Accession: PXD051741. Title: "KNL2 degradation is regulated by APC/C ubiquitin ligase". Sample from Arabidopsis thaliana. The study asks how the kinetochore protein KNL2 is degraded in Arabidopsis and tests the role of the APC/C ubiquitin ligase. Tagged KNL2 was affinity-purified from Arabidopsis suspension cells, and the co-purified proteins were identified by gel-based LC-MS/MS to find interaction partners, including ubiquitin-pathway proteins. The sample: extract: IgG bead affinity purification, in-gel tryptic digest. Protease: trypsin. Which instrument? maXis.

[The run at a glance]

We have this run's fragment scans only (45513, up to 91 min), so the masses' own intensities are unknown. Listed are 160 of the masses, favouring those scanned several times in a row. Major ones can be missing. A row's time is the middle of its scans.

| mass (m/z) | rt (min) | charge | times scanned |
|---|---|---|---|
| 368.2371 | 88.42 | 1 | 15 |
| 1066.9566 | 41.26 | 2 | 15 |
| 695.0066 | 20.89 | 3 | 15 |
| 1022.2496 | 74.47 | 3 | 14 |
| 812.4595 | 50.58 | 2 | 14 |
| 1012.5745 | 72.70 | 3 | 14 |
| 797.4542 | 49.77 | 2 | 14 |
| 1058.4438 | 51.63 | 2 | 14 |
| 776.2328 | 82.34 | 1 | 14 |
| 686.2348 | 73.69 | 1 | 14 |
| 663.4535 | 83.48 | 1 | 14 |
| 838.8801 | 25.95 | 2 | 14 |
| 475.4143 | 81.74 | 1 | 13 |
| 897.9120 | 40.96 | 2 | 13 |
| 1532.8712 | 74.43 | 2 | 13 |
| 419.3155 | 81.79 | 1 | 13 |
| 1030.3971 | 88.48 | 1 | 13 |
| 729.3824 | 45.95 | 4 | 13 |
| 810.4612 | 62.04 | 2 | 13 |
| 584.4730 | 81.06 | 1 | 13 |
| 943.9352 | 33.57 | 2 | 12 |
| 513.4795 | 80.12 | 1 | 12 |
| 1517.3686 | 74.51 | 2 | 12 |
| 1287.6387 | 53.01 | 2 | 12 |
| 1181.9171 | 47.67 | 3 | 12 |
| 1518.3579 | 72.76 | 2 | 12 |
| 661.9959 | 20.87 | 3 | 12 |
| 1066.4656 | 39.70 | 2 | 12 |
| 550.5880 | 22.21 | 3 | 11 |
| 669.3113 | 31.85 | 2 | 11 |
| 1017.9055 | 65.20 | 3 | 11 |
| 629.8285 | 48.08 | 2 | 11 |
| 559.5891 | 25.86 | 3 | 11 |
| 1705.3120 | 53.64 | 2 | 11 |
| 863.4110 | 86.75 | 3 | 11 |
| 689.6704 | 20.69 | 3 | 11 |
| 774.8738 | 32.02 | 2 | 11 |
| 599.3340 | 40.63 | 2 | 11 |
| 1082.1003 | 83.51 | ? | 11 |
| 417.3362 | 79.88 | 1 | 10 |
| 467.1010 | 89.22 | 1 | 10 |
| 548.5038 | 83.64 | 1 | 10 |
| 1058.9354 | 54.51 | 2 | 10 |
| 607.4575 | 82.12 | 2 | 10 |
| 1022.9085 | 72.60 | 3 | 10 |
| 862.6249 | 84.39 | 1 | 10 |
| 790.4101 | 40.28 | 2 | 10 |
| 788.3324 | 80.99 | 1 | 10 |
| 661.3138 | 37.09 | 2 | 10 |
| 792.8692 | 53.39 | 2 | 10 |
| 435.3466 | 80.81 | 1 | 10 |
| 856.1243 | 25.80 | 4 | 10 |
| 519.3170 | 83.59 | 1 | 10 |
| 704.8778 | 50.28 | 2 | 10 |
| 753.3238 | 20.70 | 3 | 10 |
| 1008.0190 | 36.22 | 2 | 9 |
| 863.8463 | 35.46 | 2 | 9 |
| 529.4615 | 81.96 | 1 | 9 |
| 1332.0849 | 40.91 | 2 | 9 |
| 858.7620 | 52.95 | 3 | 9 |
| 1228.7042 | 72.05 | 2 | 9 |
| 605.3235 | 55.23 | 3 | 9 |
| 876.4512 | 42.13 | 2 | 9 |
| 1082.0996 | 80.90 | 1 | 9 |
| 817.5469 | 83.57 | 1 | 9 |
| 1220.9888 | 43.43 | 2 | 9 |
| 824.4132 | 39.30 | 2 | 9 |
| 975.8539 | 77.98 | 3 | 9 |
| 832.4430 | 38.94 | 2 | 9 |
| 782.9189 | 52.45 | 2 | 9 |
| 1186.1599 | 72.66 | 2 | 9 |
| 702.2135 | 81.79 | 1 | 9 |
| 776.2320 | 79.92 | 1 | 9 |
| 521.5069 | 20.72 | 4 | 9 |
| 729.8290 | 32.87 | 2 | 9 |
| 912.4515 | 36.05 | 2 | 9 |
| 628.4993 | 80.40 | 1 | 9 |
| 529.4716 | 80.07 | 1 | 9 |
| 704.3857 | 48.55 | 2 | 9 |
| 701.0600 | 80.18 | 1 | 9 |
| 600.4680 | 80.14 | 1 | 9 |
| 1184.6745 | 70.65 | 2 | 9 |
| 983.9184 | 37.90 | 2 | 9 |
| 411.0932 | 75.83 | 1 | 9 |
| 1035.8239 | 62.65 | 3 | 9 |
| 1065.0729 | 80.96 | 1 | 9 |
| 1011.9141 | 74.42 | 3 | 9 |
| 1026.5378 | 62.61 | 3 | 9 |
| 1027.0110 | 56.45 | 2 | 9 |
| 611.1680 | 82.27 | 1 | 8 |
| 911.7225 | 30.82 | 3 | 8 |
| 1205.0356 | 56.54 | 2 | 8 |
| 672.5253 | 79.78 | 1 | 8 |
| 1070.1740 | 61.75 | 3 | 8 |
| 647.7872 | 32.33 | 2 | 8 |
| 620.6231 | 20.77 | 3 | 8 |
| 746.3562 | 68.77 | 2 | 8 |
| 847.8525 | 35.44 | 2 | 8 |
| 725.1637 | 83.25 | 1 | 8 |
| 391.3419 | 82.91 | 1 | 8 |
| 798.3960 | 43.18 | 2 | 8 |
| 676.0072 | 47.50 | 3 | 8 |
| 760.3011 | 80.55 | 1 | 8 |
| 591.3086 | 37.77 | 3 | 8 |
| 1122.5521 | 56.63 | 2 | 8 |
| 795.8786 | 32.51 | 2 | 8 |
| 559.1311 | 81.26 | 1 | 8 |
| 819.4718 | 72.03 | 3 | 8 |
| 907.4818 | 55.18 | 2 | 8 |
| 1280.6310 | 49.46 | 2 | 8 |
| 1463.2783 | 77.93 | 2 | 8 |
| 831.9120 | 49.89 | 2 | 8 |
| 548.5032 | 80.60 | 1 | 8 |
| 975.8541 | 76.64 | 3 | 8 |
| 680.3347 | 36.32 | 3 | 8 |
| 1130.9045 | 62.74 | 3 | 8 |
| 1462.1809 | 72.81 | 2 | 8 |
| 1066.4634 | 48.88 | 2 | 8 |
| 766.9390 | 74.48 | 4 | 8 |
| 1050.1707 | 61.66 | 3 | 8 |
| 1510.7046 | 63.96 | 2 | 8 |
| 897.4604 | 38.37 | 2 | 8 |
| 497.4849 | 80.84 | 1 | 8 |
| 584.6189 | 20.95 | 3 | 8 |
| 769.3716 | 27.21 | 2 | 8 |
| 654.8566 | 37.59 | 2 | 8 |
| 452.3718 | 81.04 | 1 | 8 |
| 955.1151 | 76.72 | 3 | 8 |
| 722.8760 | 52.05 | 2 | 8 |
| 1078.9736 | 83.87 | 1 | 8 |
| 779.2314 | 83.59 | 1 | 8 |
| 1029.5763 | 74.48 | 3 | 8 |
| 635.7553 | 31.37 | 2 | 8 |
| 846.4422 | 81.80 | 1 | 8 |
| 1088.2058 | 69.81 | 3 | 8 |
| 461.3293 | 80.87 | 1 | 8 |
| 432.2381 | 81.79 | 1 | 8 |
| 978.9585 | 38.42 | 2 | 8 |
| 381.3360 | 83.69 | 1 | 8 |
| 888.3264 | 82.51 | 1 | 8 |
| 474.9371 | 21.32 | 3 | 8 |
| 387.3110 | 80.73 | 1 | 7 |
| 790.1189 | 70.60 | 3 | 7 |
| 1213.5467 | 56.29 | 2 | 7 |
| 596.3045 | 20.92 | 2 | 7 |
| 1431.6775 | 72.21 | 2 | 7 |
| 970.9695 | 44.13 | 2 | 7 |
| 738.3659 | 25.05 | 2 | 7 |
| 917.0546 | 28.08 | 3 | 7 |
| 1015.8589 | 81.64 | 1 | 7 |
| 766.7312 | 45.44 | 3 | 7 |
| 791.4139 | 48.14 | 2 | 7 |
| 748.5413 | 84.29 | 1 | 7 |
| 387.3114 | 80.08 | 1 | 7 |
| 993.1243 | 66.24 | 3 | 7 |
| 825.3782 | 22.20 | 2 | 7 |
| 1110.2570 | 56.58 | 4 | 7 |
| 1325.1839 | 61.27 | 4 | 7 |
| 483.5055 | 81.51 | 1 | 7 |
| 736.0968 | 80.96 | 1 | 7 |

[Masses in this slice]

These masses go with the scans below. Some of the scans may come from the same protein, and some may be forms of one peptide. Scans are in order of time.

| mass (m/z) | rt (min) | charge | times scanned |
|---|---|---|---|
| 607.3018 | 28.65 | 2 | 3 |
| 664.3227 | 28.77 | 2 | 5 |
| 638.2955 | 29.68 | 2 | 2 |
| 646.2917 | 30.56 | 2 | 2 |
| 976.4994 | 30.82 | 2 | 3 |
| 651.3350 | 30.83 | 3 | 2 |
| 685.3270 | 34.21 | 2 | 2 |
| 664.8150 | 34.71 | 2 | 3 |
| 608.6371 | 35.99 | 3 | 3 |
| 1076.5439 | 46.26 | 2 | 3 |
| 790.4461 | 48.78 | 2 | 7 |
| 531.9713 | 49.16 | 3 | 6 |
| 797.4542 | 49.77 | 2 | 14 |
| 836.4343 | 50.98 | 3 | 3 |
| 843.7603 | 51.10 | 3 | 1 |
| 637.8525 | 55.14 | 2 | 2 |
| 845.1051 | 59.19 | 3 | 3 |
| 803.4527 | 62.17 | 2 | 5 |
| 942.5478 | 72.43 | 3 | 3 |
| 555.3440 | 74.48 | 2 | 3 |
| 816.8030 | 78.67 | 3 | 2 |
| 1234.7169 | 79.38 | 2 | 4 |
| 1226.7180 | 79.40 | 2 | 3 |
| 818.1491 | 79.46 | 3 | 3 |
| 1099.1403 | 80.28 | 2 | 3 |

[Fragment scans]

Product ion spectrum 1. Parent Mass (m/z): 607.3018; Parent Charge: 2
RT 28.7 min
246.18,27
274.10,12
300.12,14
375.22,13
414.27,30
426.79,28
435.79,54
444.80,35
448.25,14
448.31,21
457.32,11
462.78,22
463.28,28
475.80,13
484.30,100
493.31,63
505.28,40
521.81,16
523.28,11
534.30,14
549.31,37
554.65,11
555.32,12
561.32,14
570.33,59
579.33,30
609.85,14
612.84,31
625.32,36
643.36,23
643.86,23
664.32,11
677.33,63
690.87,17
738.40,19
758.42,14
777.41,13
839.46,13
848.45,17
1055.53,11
Ranked matches:
1. SADTTIYSVEK, fairly confident
From: Heat shock 70 kDa protein 9, mitochondrial (HSP70-9, Q8GUM2)
Fragment ions: 274.10 -> b3 | 375.22 -> y3 | 625.32 -> y5 | 738.40 -> y6 | 1055.53 -> y9

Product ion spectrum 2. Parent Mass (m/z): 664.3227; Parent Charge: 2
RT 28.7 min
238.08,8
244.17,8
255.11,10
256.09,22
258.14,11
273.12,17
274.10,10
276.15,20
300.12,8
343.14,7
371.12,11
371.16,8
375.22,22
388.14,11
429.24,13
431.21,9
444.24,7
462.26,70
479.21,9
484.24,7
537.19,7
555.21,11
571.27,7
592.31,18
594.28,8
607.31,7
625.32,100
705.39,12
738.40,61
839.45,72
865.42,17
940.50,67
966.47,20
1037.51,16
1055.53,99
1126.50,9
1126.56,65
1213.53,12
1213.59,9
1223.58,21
Relative to scan 1, the neutral mass is about 114.04 Da heavier. Recurring here: scan 1's y3, y5, y6 and y9. Moved by the same mass: that scan's b3 to 388.14 (b4 here).
Ranked matches:
1. NSADTTIYSVEK, confident
From: Heat shock 70 kDa protein 9, mitochondrial (HSP70-9, Q8GUM2)
Fragment ions: 255.11 -> b3-H2O | 256.09 -> b3-NH3 | 258.14 -> y2-H2O | 273.12 -> b3 | 274.10 -> internal SAD | 276.15 -> y2 | 371.12 -> b4-NH3 | 375.22 -> y3 | 388.14 -> b4 | 431.21 -> internal DTTI | 444.24 -> y4-H2O | 462.26 -> y4 | 479.21 -> internal YSVE | 625.32 -> y5 | 738.40 -> y6 | 839.45 -> y7 | 940.50 -> y8 | 1037.51 -> y9-H2O | 1055.53 -> y9 | 1126.56 -> y10 | 1213.59 -> y11

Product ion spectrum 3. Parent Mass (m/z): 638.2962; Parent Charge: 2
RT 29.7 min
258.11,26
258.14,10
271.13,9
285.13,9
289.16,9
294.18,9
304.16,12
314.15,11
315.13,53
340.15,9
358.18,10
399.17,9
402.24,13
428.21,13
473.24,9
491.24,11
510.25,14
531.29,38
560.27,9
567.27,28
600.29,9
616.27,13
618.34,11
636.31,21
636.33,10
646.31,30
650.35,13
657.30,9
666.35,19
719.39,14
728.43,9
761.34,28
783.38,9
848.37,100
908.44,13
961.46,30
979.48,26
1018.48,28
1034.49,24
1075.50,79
Ranked matches:
1. [+26.0157]-SSGGLSDDEINR, fairly confident
From: Heat shock 70 kDa protein 9, mitochondrial (HSP70-9, Q8GUM2)
Fragment ions: 258.11 -> b3 | 289.16 -> y2 | 315.13 -> b4 | 402.24 -> y3 | 428.21 -> b5 | 531.29 -> y4 | 646.31 -> y5 | 761.34 -> y6 | 848.37 -> y7 | 961.46 -> y8 | 1018.48 -> y9 | 1075.50 -> y10

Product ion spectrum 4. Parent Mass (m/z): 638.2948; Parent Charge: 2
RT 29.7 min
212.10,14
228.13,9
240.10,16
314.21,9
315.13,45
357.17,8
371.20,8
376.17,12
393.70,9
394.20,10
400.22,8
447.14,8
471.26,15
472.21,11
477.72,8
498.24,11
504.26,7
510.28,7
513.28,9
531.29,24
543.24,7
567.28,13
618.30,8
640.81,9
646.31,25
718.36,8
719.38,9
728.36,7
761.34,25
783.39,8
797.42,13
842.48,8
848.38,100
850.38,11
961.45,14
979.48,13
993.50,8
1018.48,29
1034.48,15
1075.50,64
The same precursor as scan 3 and at about the same time. Shared peaks include scan 3's b4, y4, y5, y6, y7, y8, y9 and y10.
Ranked matches:
1. [+26.0157]-SSGGLSDDEINR, fairly confident
From: Heat shock 70 kDa protein 9, mitochondrial (HSP70-9, Q8GUM2)
Fragment ions: 228.13 -> internal IN | 240.10 -> b3-H2O | 315.13 -> b4 | 447.14 -> internal SDDE | 513.28 -> y4-H2O | 531.29 -> y4 | 646.31 -> y5 | 761.34 -> y6 | 848.38 -> y7 | 961.45 -> y8 | 1018.48 -> y9 | 1075.50 -> y10

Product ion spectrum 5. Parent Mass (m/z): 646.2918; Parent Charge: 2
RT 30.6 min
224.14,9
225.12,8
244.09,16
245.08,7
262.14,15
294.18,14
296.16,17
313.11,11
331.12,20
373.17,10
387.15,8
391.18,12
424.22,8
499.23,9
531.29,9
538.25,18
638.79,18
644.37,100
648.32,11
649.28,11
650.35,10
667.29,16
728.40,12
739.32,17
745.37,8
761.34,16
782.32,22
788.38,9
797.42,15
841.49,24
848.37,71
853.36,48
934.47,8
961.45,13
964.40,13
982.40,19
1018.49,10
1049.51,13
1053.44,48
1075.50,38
Compared with scan 3, the neutral mass is about 15.99 Da heavier. Shared peaks include scan 3's y4, y6, y7, y8, y9 and y10. Moved by the same mass: scan 3's b4 to 331.12.
Ranked matches:
1. [+42.0106]-SSGGLSDDEINR, tentative
From: Heat shock 70 kDa protein 9, mitochondrial (HSP70-9, Q8GUM2), if the peptide is right
Fragment ions: 313.11 -> b4-H2O | 331.12 -> b4 | 373.17 -> internal GLSD | 531.29 -> y4 | 538.25 -> y10++ | 761.34 -> y6 | 848.37 -> y7 | 961.45 -> y8 | 1018.49 -> y9 | 1075.50 -> y10

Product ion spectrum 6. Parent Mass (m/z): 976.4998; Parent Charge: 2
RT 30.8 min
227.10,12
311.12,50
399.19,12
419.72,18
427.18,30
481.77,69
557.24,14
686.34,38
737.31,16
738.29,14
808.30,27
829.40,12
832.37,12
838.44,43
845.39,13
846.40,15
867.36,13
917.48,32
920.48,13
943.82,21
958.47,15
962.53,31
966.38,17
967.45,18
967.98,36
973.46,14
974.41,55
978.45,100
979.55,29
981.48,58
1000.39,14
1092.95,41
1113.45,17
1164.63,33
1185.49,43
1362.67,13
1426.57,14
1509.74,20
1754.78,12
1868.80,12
Ranked matches:
1. KSQVFSTAADNQMQVGIK, tentative
From: Heat shock 70 kDa protein 9, mitochondrial (HSP70-9, Q8GUM2), if the peptide is right
Fragment ions: 917.48 -> y8 | 920.48 -> b9 | 967.98 -> prec-NH3++ | 1362.67 -> y13 | 1509.74 -> y14

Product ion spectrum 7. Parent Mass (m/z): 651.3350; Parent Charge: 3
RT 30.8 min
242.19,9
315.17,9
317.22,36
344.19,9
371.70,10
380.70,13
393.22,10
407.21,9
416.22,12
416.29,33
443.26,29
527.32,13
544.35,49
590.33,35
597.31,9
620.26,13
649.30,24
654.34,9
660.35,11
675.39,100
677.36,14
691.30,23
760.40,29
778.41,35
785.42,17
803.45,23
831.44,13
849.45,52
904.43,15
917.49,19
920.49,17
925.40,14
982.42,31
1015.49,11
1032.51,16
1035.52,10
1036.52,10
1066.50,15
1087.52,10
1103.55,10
Ranked matches:
1. KSQVFSTAADNQMQVGIK, confident
From: Heat shock 70 kDa protein 9, mitochondrial (HSP70-9, Q8GUM2)
Fragment ions: 242.19 -> y2-H2O | 315.17 -> internal SQV | 317.22 -> y3 | 344.19 -> b3 | 380.70 -> b7-H2O++ | 416.22 -> b8-H2O++ | 416.29 -> y4 | 443.26 -> b4 | 527.32 -> y5-NH3 | 544.35 -> y5 | 590.33 -> b5 | 675.39 -> y6 | 677.36 -> b6 | 760.40 -> b7-H2O | 778.41 -> b7 | 803.45 -> y7 | 831.44 -> b8-H2O | 849.45 -> b8 | 917.49 -> y8 | 920.49 -> b9 | 1015.49 -> y9-NH3 | 1032.51 -> y9 | 1035.52 -> b10 | 1036.52 -> b10 iso1 | 1103.55 -> y10

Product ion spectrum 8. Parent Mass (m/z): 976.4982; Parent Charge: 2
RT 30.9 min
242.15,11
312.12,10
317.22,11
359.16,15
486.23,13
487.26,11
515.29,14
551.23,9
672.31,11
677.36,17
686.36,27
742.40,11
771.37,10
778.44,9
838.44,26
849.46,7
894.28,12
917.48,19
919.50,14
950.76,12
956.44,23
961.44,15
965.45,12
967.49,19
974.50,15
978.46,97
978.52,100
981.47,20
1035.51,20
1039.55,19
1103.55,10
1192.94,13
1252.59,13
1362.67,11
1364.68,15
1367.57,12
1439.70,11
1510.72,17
The same neutral mass as scan 7, in a different charge state and at about the same time. Shared peaks include scan 7's b6, b8, b10, y3, y8 and y10.
Ranked matches:
1. KSQVFSTAADNQMQVGIK, fairly confident
From: Heat shock 70 kDa protein 9, mitochondrial (HSP70-9, Q8GUM2)
Fragment ions: 317.22 -> y3 | 677.36 -> b6 | 849.46 -> b8 | 917.48 -> y8 | 967.49 -> prec-H2O++ | 1035.51 -> b10 | 1103.55 -> y10 | 1362.67 -> y13

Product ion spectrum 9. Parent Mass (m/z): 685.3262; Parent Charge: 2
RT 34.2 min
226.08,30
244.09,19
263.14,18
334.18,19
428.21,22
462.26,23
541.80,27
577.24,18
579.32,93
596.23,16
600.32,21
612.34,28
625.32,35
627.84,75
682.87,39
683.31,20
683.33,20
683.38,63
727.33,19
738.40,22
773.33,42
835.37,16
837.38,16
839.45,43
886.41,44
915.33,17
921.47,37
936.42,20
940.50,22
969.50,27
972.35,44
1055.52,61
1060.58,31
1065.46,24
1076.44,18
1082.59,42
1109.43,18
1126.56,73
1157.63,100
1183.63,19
Relative to scan 2, the neutral mass is about 42.01 Da heavier. Recurring here: scan 2's y4, y5, y6, y7, y8, y9 and y10.
Ranked matches:
1. [+42.0106]-NSADTTIYSVEK, leaning
From: Heat shock 70 kDa protein 9, mitochondrial (HSP70-9, Q8GUM2), if the peptide is right
Fragment ions: 226.08 -> b2-H2O | 244.09 -> b2 | 462.26 -> y4 | 625.32 -> y5 | 727.33 -> b7-H2O | 738.40 -> y6 | 839.45 -> y7 | 940.50 -> y8 | 1055.52 -> y9 | 1126.56 -> y10

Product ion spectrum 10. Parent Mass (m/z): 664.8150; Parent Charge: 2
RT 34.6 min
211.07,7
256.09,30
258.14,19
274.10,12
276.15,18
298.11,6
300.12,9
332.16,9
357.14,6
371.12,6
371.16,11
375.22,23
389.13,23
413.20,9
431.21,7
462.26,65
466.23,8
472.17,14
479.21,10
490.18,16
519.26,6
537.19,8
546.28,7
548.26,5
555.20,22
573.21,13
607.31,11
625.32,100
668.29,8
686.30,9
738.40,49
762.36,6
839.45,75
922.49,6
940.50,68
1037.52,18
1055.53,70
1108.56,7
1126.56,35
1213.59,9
Compared with scan 2, this peptide measures about 0.98 Da heavier. Shared peaks include scan 2's y4, y5, y6, y7, y8, y9, y10 and y11. Shifted by that mass: that scan's b3 to 274.10, b4 to 389.13.
Ranked matches:
1. N[+0.9840]SADTTIYSVEK, confident
From: Heat shock 70 kDa protein 9, mitochondrial (HSP70-9, Q8GUM2)
Fragment ions: 256.09 -> b3-H2O | 258.14 -> y2-H2O | 274.10 -> b3 | 276.15 -> y2 | 371.12 -> b4-H2O | 375.22 -> y3 | 389.13 -> b4 | 431.21 -> internal DTTI | 462.26 -> y4 | 472.17 -> b5-H2O | 479.21 -> internal YSVE | 490.18 -> b5 | 519.26 -> y9-H2O++ | 573.21 -> b6-H2O | 625.32 -> y5 | 686.30 -> b7-H2O | 738.40 -> y6 | 839.45 -> y7 | 922.49 -> y8-H2O | 940.50 -> y8 | 1037.52 -> y9-H2O | 1055.53 -> y9 | 1108.56 -> y10-H2O | 1126.56 -> y10 | 1213.59 -> y11

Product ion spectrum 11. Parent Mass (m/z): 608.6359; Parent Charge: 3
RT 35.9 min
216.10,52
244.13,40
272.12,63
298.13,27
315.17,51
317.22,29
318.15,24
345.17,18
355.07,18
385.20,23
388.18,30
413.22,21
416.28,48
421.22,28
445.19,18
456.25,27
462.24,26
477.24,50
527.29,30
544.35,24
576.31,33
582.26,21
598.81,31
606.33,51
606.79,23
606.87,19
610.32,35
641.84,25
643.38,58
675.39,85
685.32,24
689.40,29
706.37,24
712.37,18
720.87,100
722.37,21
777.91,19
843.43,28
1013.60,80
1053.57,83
Against scan 7, this peptide measures about 128.10 Da lighter. Shared peaks include that scan's y3, y4, y5 and y6. Shifted by that mass: that scan's b3 to 216.10 (b2 here), b4 to 315.17 (b3 here), b5 to 462.24 (b4 here).
Ranked matches:
1. SQVFSTAADNQMQVGIK, fairly confident
From: Heat shock 70 kDa protein 9, mitochondrial (HSP70-9, Q8GUM2)
Fragment ions: 216.10 -> b2 | 244.13 -> internal TAA | 298.13 -> b3-NH3 | 315.17 -> b3 | 317.22 -> y3 | 416.28 -> y4 | 462.24 -> b4 | 544.35 -> y5 | 675.39 -> y6

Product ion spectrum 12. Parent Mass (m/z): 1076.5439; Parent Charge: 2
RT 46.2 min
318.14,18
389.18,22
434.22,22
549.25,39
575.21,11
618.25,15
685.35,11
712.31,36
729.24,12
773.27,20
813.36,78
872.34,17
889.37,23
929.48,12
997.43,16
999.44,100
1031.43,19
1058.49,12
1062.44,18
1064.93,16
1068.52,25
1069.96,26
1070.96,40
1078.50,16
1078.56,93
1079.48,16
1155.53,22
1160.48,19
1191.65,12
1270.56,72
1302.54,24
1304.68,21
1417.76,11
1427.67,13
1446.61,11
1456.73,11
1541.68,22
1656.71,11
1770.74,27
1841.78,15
Ranked matches:
1. SSTTQTEINLPFITADASGAK, tentative
From: Heat shock 70 kDa protein 9, mitochondrial (HSP70-9, Q8GUM2), if the peptide is right
Fragment ions: 1058.49 -> b10-NH3 | 1304.68 -> y13 | 1417.76 -> y14

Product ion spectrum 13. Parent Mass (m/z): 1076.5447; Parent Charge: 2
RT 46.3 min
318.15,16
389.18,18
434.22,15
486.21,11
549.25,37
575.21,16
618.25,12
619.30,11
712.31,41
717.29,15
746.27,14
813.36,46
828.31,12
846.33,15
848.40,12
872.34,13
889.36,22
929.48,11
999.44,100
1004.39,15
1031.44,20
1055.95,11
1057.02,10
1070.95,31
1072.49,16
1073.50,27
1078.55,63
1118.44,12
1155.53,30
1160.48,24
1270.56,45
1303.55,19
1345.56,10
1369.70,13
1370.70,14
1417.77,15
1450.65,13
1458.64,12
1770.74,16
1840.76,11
Ranked matches:
1. SSTTQTEINLPFITADASGAK, tentative
From: Heat shock 70 kDa protein 9, mitochondrial (HSP70-9, Q8GUM2), if the peptide is right
Fragment ions: 619.30 -> y7 | 717.29 -> b7-H2O | 848.40 -> b8 | 1155.53 -> b11-NH3 | 1417.77 -> y14

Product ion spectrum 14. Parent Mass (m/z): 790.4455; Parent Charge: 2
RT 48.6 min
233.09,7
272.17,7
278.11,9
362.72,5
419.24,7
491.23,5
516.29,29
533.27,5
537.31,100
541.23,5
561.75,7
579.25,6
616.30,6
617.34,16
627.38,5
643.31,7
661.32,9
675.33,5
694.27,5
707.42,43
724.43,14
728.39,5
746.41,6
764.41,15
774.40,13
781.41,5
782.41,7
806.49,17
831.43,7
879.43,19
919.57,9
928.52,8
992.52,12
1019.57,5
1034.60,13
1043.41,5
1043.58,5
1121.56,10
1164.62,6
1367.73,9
Ranked matches:
1. VLGEFDLVGIPPAPR, confident
From: Heat shock 70 kDa protein 9, mitochondrial (HSP70-9, Q8GUM2)
Fragment ions: 272.17 -> y2 | 537.31 -> y5 | 643.31 -> b6-H2O | 661.32 -> b6 | 707.42 -> y7 | 746.41 -> a7 | 774.40 -> b7 | 806.49 -> y8 | 919.57 -> y9 | 1034.60 -> y10 | 1043.58 -> b10 | 1367.73 -> y13

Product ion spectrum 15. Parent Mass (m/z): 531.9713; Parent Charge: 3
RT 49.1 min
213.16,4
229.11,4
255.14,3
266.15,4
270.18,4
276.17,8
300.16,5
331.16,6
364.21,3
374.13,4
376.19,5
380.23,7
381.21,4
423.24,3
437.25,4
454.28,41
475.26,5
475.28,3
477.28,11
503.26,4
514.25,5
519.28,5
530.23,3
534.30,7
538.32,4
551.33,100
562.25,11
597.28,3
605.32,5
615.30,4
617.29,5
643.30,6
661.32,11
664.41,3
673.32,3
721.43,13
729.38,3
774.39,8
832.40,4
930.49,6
Relative to scan 14, the neutral mass is about 14.02 Da heavier. Recurring here: that scan's b6 and b7. Shifted by that mass: that scan's y5 to 551.33, y7 to 721.43.
Ranked matches:
1. VLGEFDLVGIPPAPR[+14.0157], leaning
From: Heat shock 70 kDa protein 9, mitochondrial (HSP70-9, Q8GUM2), if the peptide is right
Fragment ions: 213.16 -> b2 | 266.15 -> internal PPA | 270.18 -> b3 | 276.17 -> y5++ | 300.16 -> internal LGE | 381.21 -> b4-H2O | 437.25 -> y4-NH3 | 454.28 -> y4 | 534.30 -> y5-NH3 | 551.33 -> y5 | 643.30 -> b6-H2O | 661.32 -> b6 | 664.41 -> y6 | 721.43 -> y7 | 774.39 -> b7 | 930.49 -> b9

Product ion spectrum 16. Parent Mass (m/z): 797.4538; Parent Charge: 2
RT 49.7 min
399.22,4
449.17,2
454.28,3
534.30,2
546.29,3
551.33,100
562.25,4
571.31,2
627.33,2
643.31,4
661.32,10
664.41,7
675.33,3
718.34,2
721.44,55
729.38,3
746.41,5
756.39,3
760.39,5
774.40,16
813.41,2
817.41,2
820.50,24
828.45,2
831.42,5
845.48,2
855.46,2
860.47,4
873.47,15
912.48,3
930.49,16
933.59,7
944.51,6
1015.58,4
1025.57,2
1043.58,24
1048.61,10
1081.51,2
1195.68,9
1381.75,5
Relative to scan 14, this peptide measures about 14.02 Da heavier. The peaks in common include that scan's b6, b7 and b10. Moved by the same mass: that scan's y5 to 551.33, y7 to 721.44, y8 to 820.50, y9 to 933.59, y10 to 1048.61.
Ranked matches:
1. VLGEFDLVGIPPAPR[+14.0157], fairly confident
From: Heat shock 70 kDa protein 9, mitochondrial (HSP70-9, Q8GUM2)
Fragment ions: 399.22 -> b4 | 449.17 -> internal GEFD | 454.28 -> y4 | 534.30 -> y5-NH3 | 546.29 -> b5 | 551.33 -> y5 | 643.31 -> b6-H2O | 661.32 -> b6 | 664.41 -> y6 | 721.44 -> y7 | 746.41 -> a7 | 756.39 -> b7-H2O | 774.40 -> b7 | 820.50 -> y8 | 845.48 -> a8 | 855.46 -> b8-H2O | 873.47 -> b8 | 912.48 -> b9-H2O | 930.49 -> b9 | 933.59 -> y9 | 1015.58 -> a10 | 1025.57 -> b10-H2O | 1043.58 -> b10 | 1048.61 -> y10 | 1195.68 -> y11 | 1381.75 -> y13

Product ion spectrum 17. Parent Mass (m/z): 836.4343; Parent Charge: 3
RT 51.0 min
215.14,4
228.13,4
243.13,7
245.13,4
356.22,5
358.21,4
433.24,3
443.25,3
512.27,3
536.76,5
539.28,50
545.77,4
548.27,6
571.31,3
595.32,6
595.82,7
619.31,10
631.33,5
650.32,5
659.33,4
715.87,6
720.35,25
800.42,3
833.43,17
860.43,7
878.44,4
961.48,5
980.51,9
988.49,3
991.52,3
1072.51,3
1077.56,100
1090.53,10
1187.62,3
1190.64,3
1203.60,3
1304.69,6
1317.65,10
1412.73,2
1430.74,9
Ranked matches:
1. IELSSTTQTEINLPFITADASGAK, confident
From: Heat shock 70 kDa protein 9, mitochondrial (HSP70-9, Q8GUM2)
Fragment ions: 215.14 -> a2 | 228.13 -> internal IN | 243.13 -> b2 | 245.13 -> internal PF | 356.22 -> b3 | 358.21 -> internal LPF | 433.24 -> y5 | 443.25 -> b4 | 512.27 -> b5-H2O | 539.28 -> y11++ | 548.27 -> y6 | 595.82 -> y12++ | 619.31 -> y7 | 631.33 -> b6 | 720.35 -> y8 | 833.43 -> y9 | 860.43 -> b8 | 961.48 -> b9 | 980.51 -> y10 | 1072.51 -> b10-H2O | 1077.56 -> y11 | 1090.53 -> b10 | 1190.64 -> y12 | 1203.60 -> b11 | 1304.69 -> y13 | 1317.65 -> b12 | 1412.73 -> b13-H2O | 1430.74 -> b13

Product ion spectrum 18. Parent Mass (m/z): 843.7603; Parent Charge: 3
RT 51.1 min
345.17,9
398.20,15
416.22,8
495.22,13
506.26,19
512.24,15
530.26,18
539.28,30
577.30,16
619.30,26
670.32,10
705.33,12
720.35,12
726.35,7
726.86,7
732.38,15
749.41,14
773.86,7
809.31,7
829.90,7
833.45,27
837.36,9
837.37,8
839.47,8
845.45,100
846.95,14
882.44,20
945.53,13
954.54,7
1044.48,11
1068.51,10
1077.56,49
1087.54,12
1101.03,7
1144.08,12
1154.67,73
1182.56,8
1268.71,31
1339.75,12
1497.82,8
Ranked matches:
1. IELSSTTQTEINLPFITADASGAK with a sodium ion in place of a proton (+21.982 Da) (unlocalised), tentative
From: Heat shock 70 kDa protein 9, mitochondrial (HSP70-9, Q8GUM2), if the peptide is right
Fragment ions: 345.17 -> y4-NH3 | 416.22 -> y5-NH3 | 530.26 -> y6-H2O | 539.28 -> y11++ | 720.35 -> y8 | 732.38 -> b7 | 1077.56 -> y11 | 1087.54 -> y21++ | 1144.08 -> y22++

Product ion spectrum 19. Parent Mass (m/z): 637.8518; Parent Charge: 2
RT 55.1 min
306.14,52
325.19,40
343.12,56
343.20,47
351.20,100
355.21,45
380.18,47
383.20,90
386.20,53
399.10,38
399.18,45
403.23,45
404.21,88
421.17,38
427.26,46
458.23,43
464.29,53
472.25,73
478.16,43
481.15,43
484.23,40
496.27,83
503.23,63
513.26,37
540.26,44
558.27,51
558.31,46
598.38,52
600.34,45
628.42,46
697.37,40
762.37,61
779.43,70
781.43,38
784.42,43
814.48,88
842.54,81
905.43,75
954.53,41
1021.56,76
Ranked matches:
1. [+26.0157]-VQEIVSEIFGK, fairly confident
From: Heat shock 70 kDa protein 9, mitochondrial (HSP70-9, Q8GUM2)
Fragment ions: 351.20 -> y3 | 383.20 -> b3 | 464.29 -> y4 | 496.27 -> b4 | 779.43 -> y7 | 1021.56 -> y9

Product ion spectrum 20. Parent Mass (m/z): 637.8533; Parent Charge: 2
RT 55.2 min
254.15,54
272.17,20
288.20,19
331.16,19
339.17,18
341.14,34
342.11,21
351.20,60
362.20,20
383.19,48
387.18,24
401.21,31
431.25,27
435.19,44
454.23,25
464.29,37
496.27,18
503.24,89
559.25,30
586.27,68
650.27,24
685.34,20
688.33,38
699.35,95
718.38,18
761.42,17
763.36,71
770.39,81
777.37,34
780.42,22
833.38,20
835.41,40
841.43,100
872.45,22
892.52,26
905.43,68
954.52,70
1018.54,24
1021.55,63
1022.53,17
Same precursor as scan 19 and at about the same time. Recurring here: that scan's b3, b4, y3, y4 and y9.
Ranked matches:
1. [+26.0157]-VQEIVSEIFGK, fairly confident
From: Heat shock 70 kDa protein 9, mitochondrial (HSP70-9, Q8GUM2)
Fragment ions: 254.15 -> b2 | 351.20 -> y3 | 383.19 -> b3 | 464.29 -> y4 | 496.27 -> b4 | 761.42 -> y7-H2O | 892.52 -> y8 | 1021.55 -> y9

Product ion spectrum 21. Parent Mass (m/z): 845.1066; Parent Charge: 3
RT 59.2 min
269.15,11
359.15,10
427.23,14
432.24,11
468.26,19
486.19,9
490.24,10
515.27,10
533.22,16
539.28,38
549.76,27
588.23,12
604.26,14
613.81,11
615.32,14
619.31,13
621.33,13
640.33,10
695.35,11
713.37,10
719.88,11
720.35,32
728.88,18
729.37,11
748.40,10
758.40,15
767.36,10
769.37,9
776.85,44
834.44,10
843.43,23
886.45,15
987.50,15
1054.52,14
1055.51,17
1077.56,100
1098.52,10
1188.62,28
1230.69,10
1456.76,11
Ranked matches:
1. [+26.0157]-IELSSTTQTEINLPFITADASGAK, doubtful
From: Heat shock 70 kDa protein 9, mitochondrial (HSP70-9, Q8GUM2), if the peptide is right
Fragment ions: 269.15 -> b2 | 359.15 -> internal QTE | 539.28 -> y11++ | 619.31 -> y7 | 720.35 -> y8 | 758.40 -> b7 | 886.45 -> b8 | 987.50 -> b9 | 1077.56 -> y11 | 1098.52 -> b10-H2O | 1188.62 -> y23-H2O++ | 1456.76 -> b13

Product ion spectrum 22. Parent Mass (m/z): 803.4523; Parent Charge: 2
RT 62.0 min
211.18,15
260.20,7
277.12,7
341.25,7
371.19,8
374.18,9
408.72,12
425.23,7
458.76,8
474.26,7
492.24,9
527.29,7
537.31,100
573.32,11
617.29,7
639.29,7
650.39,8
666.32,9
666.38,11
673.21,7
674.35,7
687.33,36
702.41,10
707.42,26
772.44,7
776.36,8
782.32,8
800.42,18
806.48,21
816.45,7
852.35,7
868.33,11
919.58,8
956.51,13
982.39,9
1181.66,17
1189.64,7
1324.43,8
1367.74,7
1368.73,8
Compared with scan 14, this peptide measures about 26.01 Da heavier. The peaks in common include that scan's y5, y7, y8, y9 and y13. Shifted by that mass: that scan's b6 to 687.33, b7 to 800.42.
Ranked matches:
1. [+26.0157]-VLGEFDLVGIPPAPR, fairly confident
From: Heat shock 70 kDa protein 9, mitochondrial (HSP70-9, Q8GUM2)
Fragment ions: 211.18 -> a2 | 277.12 -> internal EF | 537.31 -> y5 | 650.39 -> y6 | 687.33 -> b6 | 707.42 -> y7 | 800.42 -> b7 | 806.48 -> y8 | 919.58 -> y9 | 956.51 -> b9 | 1181.66 -> y11 | 1367.74 -> y13

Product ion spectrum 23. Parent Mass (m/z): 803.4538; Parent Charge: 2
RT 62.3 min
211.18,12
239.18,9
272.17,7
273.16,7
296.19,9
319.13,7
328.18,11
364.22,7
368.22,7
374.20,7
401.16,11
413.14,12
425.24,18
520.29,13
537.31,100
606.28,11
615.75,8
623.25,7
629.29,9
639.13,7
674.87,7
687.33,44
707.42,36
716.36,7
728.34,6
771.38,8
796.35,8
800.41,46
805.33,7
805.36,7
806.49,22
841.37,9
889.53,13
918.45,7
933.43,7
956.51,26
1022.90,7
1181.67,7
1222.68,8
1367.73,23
The same precursor as scan 22 and at about the same time. Shared peaks include scan 22's b6, b7, b9, y5, y7, y8, y11 and y13.
Ranked matches:
1. [+26.0157]-VLGEFDLVGIPPAPR, fairly confident
From: Heat shock 70 kDa protein 9, mitochondrial (HSP70-9, Q8GUM2)
Fragment ions: 211.18 -> a2 | 272.17 -> y2 | 296.19 -> b3 | 425.24 -> b4 | 520.29 -> y5-NH3 | 537.31 -> y5 | 687.33 -> b6 | 707.42 -> y7 | 800.41 -> b7 | 806.49 -> y8 | 956.51 -> b9 | 1181.67 -> y11 | 1367.73 -> y13

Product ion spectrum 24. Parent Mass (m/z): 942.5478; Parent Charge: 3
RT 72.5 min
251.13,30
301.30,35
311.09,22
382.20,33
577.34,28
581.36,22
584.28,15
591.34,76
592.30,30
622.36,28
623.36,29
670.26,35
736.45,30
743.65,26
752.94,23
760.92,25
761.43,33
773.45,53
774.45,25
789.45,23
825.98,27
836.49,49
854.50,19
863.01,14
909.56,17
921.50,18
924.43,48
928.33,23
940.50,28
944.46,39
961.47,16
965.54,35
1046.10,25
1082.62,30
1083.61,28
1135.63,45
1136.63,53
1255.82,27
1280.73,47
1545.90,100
Ranked matches:
1. GDVKDLLLLDVVPLSLGIETLGAVFTK, fairly confident
From: Heat shock 70 kDa protein 9, mitochondrial (HSP70-9, Q8GUM2)
Fragment ions: 382.20 -> b4-H2O | 591.34 -> b11++ | 622.36 -> y6 | 773.45 -> y15++ | 789.45 -> b15++ | 836.49 -> y8 | 854.50 -> b8 | 921.50 -> y18-NH3++ | 965.54 -> y9 | 1046.10 -> b20++ | 1082.62 -> b10 | 1135.63 -> y11 | 1136.63 -> y11 iso1 | 1280.73 -> b12 | 1545.90 -> y15

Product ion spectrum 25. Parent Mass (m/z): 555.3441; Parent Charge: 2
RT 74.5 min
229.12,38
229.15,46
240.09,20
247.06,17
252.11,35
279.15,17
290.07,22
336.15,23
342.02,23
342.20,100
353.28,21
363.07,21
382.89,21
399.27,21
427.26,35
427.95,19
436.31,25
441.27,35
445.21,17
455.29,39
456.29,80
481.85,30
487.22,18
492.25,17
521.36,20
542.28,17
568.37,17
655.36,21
Ranked matches:
1. DLLLLDVVPL, confident
From: Heat shock 70 kDa protein 9, mitochondrial (HSP70-9, Q8GUM2)
Fragment ions: 229.12 -> b2 | 229.15 -> y2 | 342.20 -> b3 | 441.27 -> internal LLDV | 455.29 -> b4 | 568.37 -> b5

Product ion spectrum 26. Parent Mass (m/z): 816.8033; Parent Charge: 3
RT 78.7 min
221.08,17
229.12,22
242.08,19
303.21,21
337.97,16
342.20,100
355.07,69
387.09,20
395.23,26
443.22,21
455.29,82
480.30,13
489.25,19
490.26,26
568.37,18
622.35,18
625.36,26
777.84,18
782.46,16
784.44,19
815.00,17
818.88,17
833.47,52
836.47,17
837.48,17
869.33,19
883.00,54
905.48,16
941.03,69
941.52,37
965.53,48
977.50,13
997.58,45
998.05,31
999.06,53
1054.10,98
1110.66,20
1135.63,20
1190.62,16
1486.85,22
Ranked matches: unknown

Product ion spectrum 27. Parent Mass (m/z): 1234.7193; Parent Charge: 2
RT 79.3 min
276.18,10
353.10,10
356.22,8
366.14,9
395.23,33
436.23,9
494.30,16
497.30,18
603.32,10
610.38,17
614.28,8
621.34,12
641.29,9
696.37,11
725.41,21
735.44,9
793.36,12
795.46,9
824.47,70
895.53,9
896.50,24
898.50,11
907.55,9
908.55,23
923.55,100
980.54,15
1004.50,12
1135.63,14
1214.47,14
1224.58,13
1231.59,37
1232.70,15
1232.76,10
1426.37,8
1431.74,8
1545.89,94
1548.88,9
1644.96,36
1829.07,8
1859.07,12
Ranked matches:
1. [+42.0106]-DLLLLDVVPLSLGIETLGAVFTK, doubtful
From: Heat shock 70 kDa protein 9, mitochondrial (HSP70-9, Q8GUM2), if the peptide is right
Fragment ions: 356.22 -> a3 | 395.23 -> y3 | 494.30 -> y4 | 497.30 -> b4 | 610.38 -> b5 | 725.41 -> b6 | 735.44 -> y7 | 824.47 -> b7 | 923.55 -> b8 | 1135.63 -> y11 | 1545.89 -> y15 | 1644.96 -> y16 | 1829.07 -> b17-H2O | 1859.07 -> y18

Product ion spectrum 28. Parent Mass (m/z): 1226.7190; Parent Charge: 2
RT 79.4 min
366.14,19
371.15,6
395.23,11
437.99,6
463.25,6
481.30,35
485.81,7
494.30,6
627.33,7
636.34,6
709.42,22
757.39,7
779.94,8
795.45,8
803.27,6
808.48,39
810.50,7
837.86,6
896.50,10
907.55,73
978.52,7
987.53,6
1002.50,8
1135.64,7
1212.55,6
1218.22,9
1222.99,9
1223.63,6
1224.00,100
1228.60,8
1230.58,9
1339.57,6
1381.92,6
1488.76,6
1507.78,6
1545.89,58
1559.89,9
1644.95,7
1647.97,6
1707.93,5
Ranked matches:
1. [+26.0157]-DLLLLDVVPLSLGIETLGAVFTK, doubtful
From: Heat shock 70 kDa protein 9, mitochondrial (HSP70-9, Q8GUM2), if the peptide is right
Fragment ions: 395.23 -> y3 | 481.30 -> b4 | 494.30 -> y4 | 709.42 -> b6 | 808.48 -> b7 | 907.55 -> b8 | 1135.64 -> y11 | 1218.22 -> prec-NH3++ | 1545.89 -> y15 | 1644.95 -> y16

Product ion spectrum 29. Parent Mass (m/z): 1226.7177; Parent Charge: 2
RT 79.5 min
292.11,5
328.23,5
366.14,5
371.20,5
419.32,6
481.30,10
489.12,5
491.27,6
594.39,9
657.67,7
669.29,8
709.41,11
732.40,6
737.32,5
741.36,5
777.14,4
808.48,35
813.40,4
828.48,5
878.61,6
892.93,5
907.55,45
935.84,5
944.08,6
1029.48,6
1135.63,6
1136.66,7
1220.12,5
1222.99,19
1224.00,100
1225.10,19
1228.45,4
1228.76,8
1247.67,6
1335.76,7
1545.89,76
Ranked matches: no reliable match

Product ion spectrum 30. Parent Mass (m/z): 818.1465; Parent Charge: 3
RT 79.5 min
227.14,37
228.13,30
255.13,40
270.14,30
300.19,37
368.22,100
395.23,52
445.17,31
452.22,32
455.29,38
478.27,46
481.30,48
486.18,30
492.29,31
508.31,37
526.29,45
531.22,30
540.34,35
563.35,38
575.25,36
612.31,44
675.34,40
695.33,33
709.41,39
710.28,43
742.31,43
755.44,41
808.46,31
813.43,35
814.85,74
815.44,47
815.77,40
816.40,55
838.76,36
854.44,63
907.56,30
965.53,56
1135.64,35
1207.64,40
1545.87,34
Ranked matches:
1. [+26.0157]-DLLLLDVVPLSLGIETLGAVFTK, tentative
From: Heat shock 70 kDa protein 9, mitochondrial (HSP70-9, Q8GUM2), if the peptide is right
Fragment ions: 227.14 -> a2 | 228.13 -> internal GAV | 255.13 -> b2 | 368.22 -> b3 | 395.23 -> y3 | 481.30 -> b4 | 709.41 -> b6 | 907.56 -> b8 | 965.53 -> y9 | 1135.64 -> y11 | 1545.87 -> y15

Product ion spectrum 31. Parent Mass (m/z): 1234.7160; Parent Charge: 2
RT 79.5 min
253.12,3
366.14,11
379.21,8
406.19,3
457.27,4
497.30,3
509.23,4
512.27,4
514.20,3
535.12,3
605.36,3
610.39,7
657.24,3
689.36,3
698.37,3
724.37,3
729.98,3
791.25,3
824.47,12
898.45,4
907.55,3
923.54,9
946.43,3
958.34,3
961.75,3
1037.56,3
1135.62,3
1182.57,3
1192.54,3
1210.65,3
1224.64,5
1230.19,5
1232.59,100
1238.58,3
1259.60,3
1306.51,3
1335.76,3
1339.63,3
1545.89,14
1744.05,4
Ranked matches:
1. [+42.0106]-DLLLLDVVPLSLGIETLGAVFTK, doubtful
From: Heat shock 70 kDa protein 9, mitochondrial (HSP70-9, Q8GUM2), if the peptide is right
Fragment ions: 497.30 -> b4 | 610.39 -> b5 | 824.47 -> b7 | 923.54 -> b8 | 1135.62 -> y11 | 1335.76 -> y13 | 1545.89 -> y15 | 1744.05 -> y17

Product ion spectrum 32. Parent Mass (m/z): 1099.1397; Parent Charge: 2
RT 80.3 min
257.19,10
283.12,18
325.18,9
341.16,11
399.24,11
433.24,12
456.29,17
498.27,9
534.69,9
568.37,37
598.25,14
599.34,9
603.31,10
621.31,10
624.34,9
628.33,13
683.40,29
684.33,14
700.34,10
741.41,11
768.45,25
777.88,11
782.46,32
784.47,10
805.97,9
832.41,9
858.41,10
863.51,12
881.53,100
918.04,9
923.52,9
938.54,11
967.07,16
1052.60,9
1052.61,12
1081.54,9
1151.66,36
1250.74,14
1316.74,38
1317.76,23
Ranked matches:
1. DLLLLDVVPLSLGIETLGAVF, tentative
From: Heat shock 70 kDa protein 9, mitochondrial (HSP70-9, Q8GUM2), if the peptide is right
Fragment ions: 568.37 -> b5 | 683.40 -> b6 | 782.46 -> b7 | 863.51 -> b8-H2O | 881.53 -> b8 | 1316.74 -> y13

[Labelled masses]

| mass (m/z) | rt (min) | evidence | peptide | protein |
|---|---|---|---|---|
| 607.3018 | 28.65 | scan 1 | SADTTIYSVEK | HSP70-9 |
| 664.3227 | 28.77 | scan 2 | NSADTTIYSVEK | HSP70-9 |
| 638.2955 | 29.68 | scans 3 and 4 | [+26.0157]-SSGGLSDDEINR | HSP70-9 |
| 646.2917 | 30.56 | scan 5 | [+42.0106]-SSGGLSDDEINR (uncertain) | HSP70-9, if the peptide is right |
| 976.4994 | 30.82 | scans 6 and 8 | KSQVFSTAADNQMQVGIK | HSP70-9 |
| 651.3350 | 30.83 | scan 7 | KSQVFSTAADNQMQVGIK | HSP70-9 |
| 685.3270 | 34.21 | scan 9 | [+42.0106]-NSADTTIYSVEK (uncertain) | HSP70-9, if the peptide is right |
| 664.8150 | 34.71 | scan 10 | N[+0.9840]SADTTIYSVEK | HSP70-9 |
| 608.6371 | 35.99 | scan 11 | SQVFSTAADNQMQVGIK | HSP70-9 |
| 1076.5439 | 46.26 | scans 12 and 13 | SSTTQTEINLPFITADASGAK (uncertain) | HSP70-9, if the peptide is right |
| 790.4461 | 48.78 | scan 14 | VLGEFDLVGIPPAPR | HSP70-9 |
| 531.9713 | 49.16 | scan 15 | VLGEFDLVGIPPAPR[+14.0157] (uncertain) | HSP70-9, if the peptide is right |
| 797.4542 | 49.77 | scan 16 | VLGEFDLVGIPPAPR[+14.0157] | HSP70-9 |
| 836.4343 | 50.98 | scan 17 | IELSSTTQTEINLPFITADASGAK | HSP70-9 |
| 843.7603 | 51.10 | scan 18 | IELSSTTQTEINLPFITADASGAK with a sodium ion in place of a proton (+21.982 Da); the site is not settled (only a guess) | HSP70-9, if the peptide is right |
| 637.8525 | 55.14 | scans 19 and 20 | [+26.0157]-VQEIVSEIFGK | HSP70-9 |
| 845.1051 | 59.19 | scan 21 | [+26.0157]-IELSSTTQTEINLPFITADASGAK (only a guess) | HSP70-9, if the peptide is right |
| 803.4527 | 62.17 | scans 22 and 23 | [+26.0157]-VLGEFDLVGIPPAPR | HSP70-9 |
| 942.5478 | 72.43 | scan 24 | GDVKDLLLLDVVPLSLGIETLGAVFTK | HSP70-9 |
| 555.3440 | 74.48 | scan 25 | DLLLLDVVPL | HSP70-9 |
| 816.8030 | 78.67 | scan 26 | no label | - |
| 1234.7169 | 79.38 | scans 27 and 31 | [+42.0106]-DLLLLDVVPLSLGIETLGAVFTK (only a guess) | HSP70-9, if the peptide is right |
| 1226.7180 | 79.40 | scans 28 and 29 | [+26.0157]-DLLLLDVVPLSLGIETLGAVFTK (only a guess) | HSP70-9, if the peptide is right |
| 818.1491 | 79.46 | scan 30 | [+26.0157]-DLLLLDVVPLSLGIETLGAVFTK (only a guess) | HSP70-9, if the peptide is right |
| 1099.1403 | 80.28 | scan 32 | DLLLLDVVPLSLGIETLGAVF (uncertain) | HSP70-9, if the peptide is right |

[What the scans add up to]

- Scans 1, 2, 3, 4, 7, 8, 10, 11, 14, 16, 17, 19, 20, 22, 23, 24 and 25: 10 peptides of Heat shock 70 kDa protein 9, mitochondrial (HSP70-9, Q8GUM2). These scans cover residues 315-338, 393-403, 428-454, 466-483, 497-511, 547-558 and 581-592 of its 682 residues. Scans 5, 6, 9, 12, 13, 15, 18, 21, 27, 28, 30, 31 and 32 may belong here too.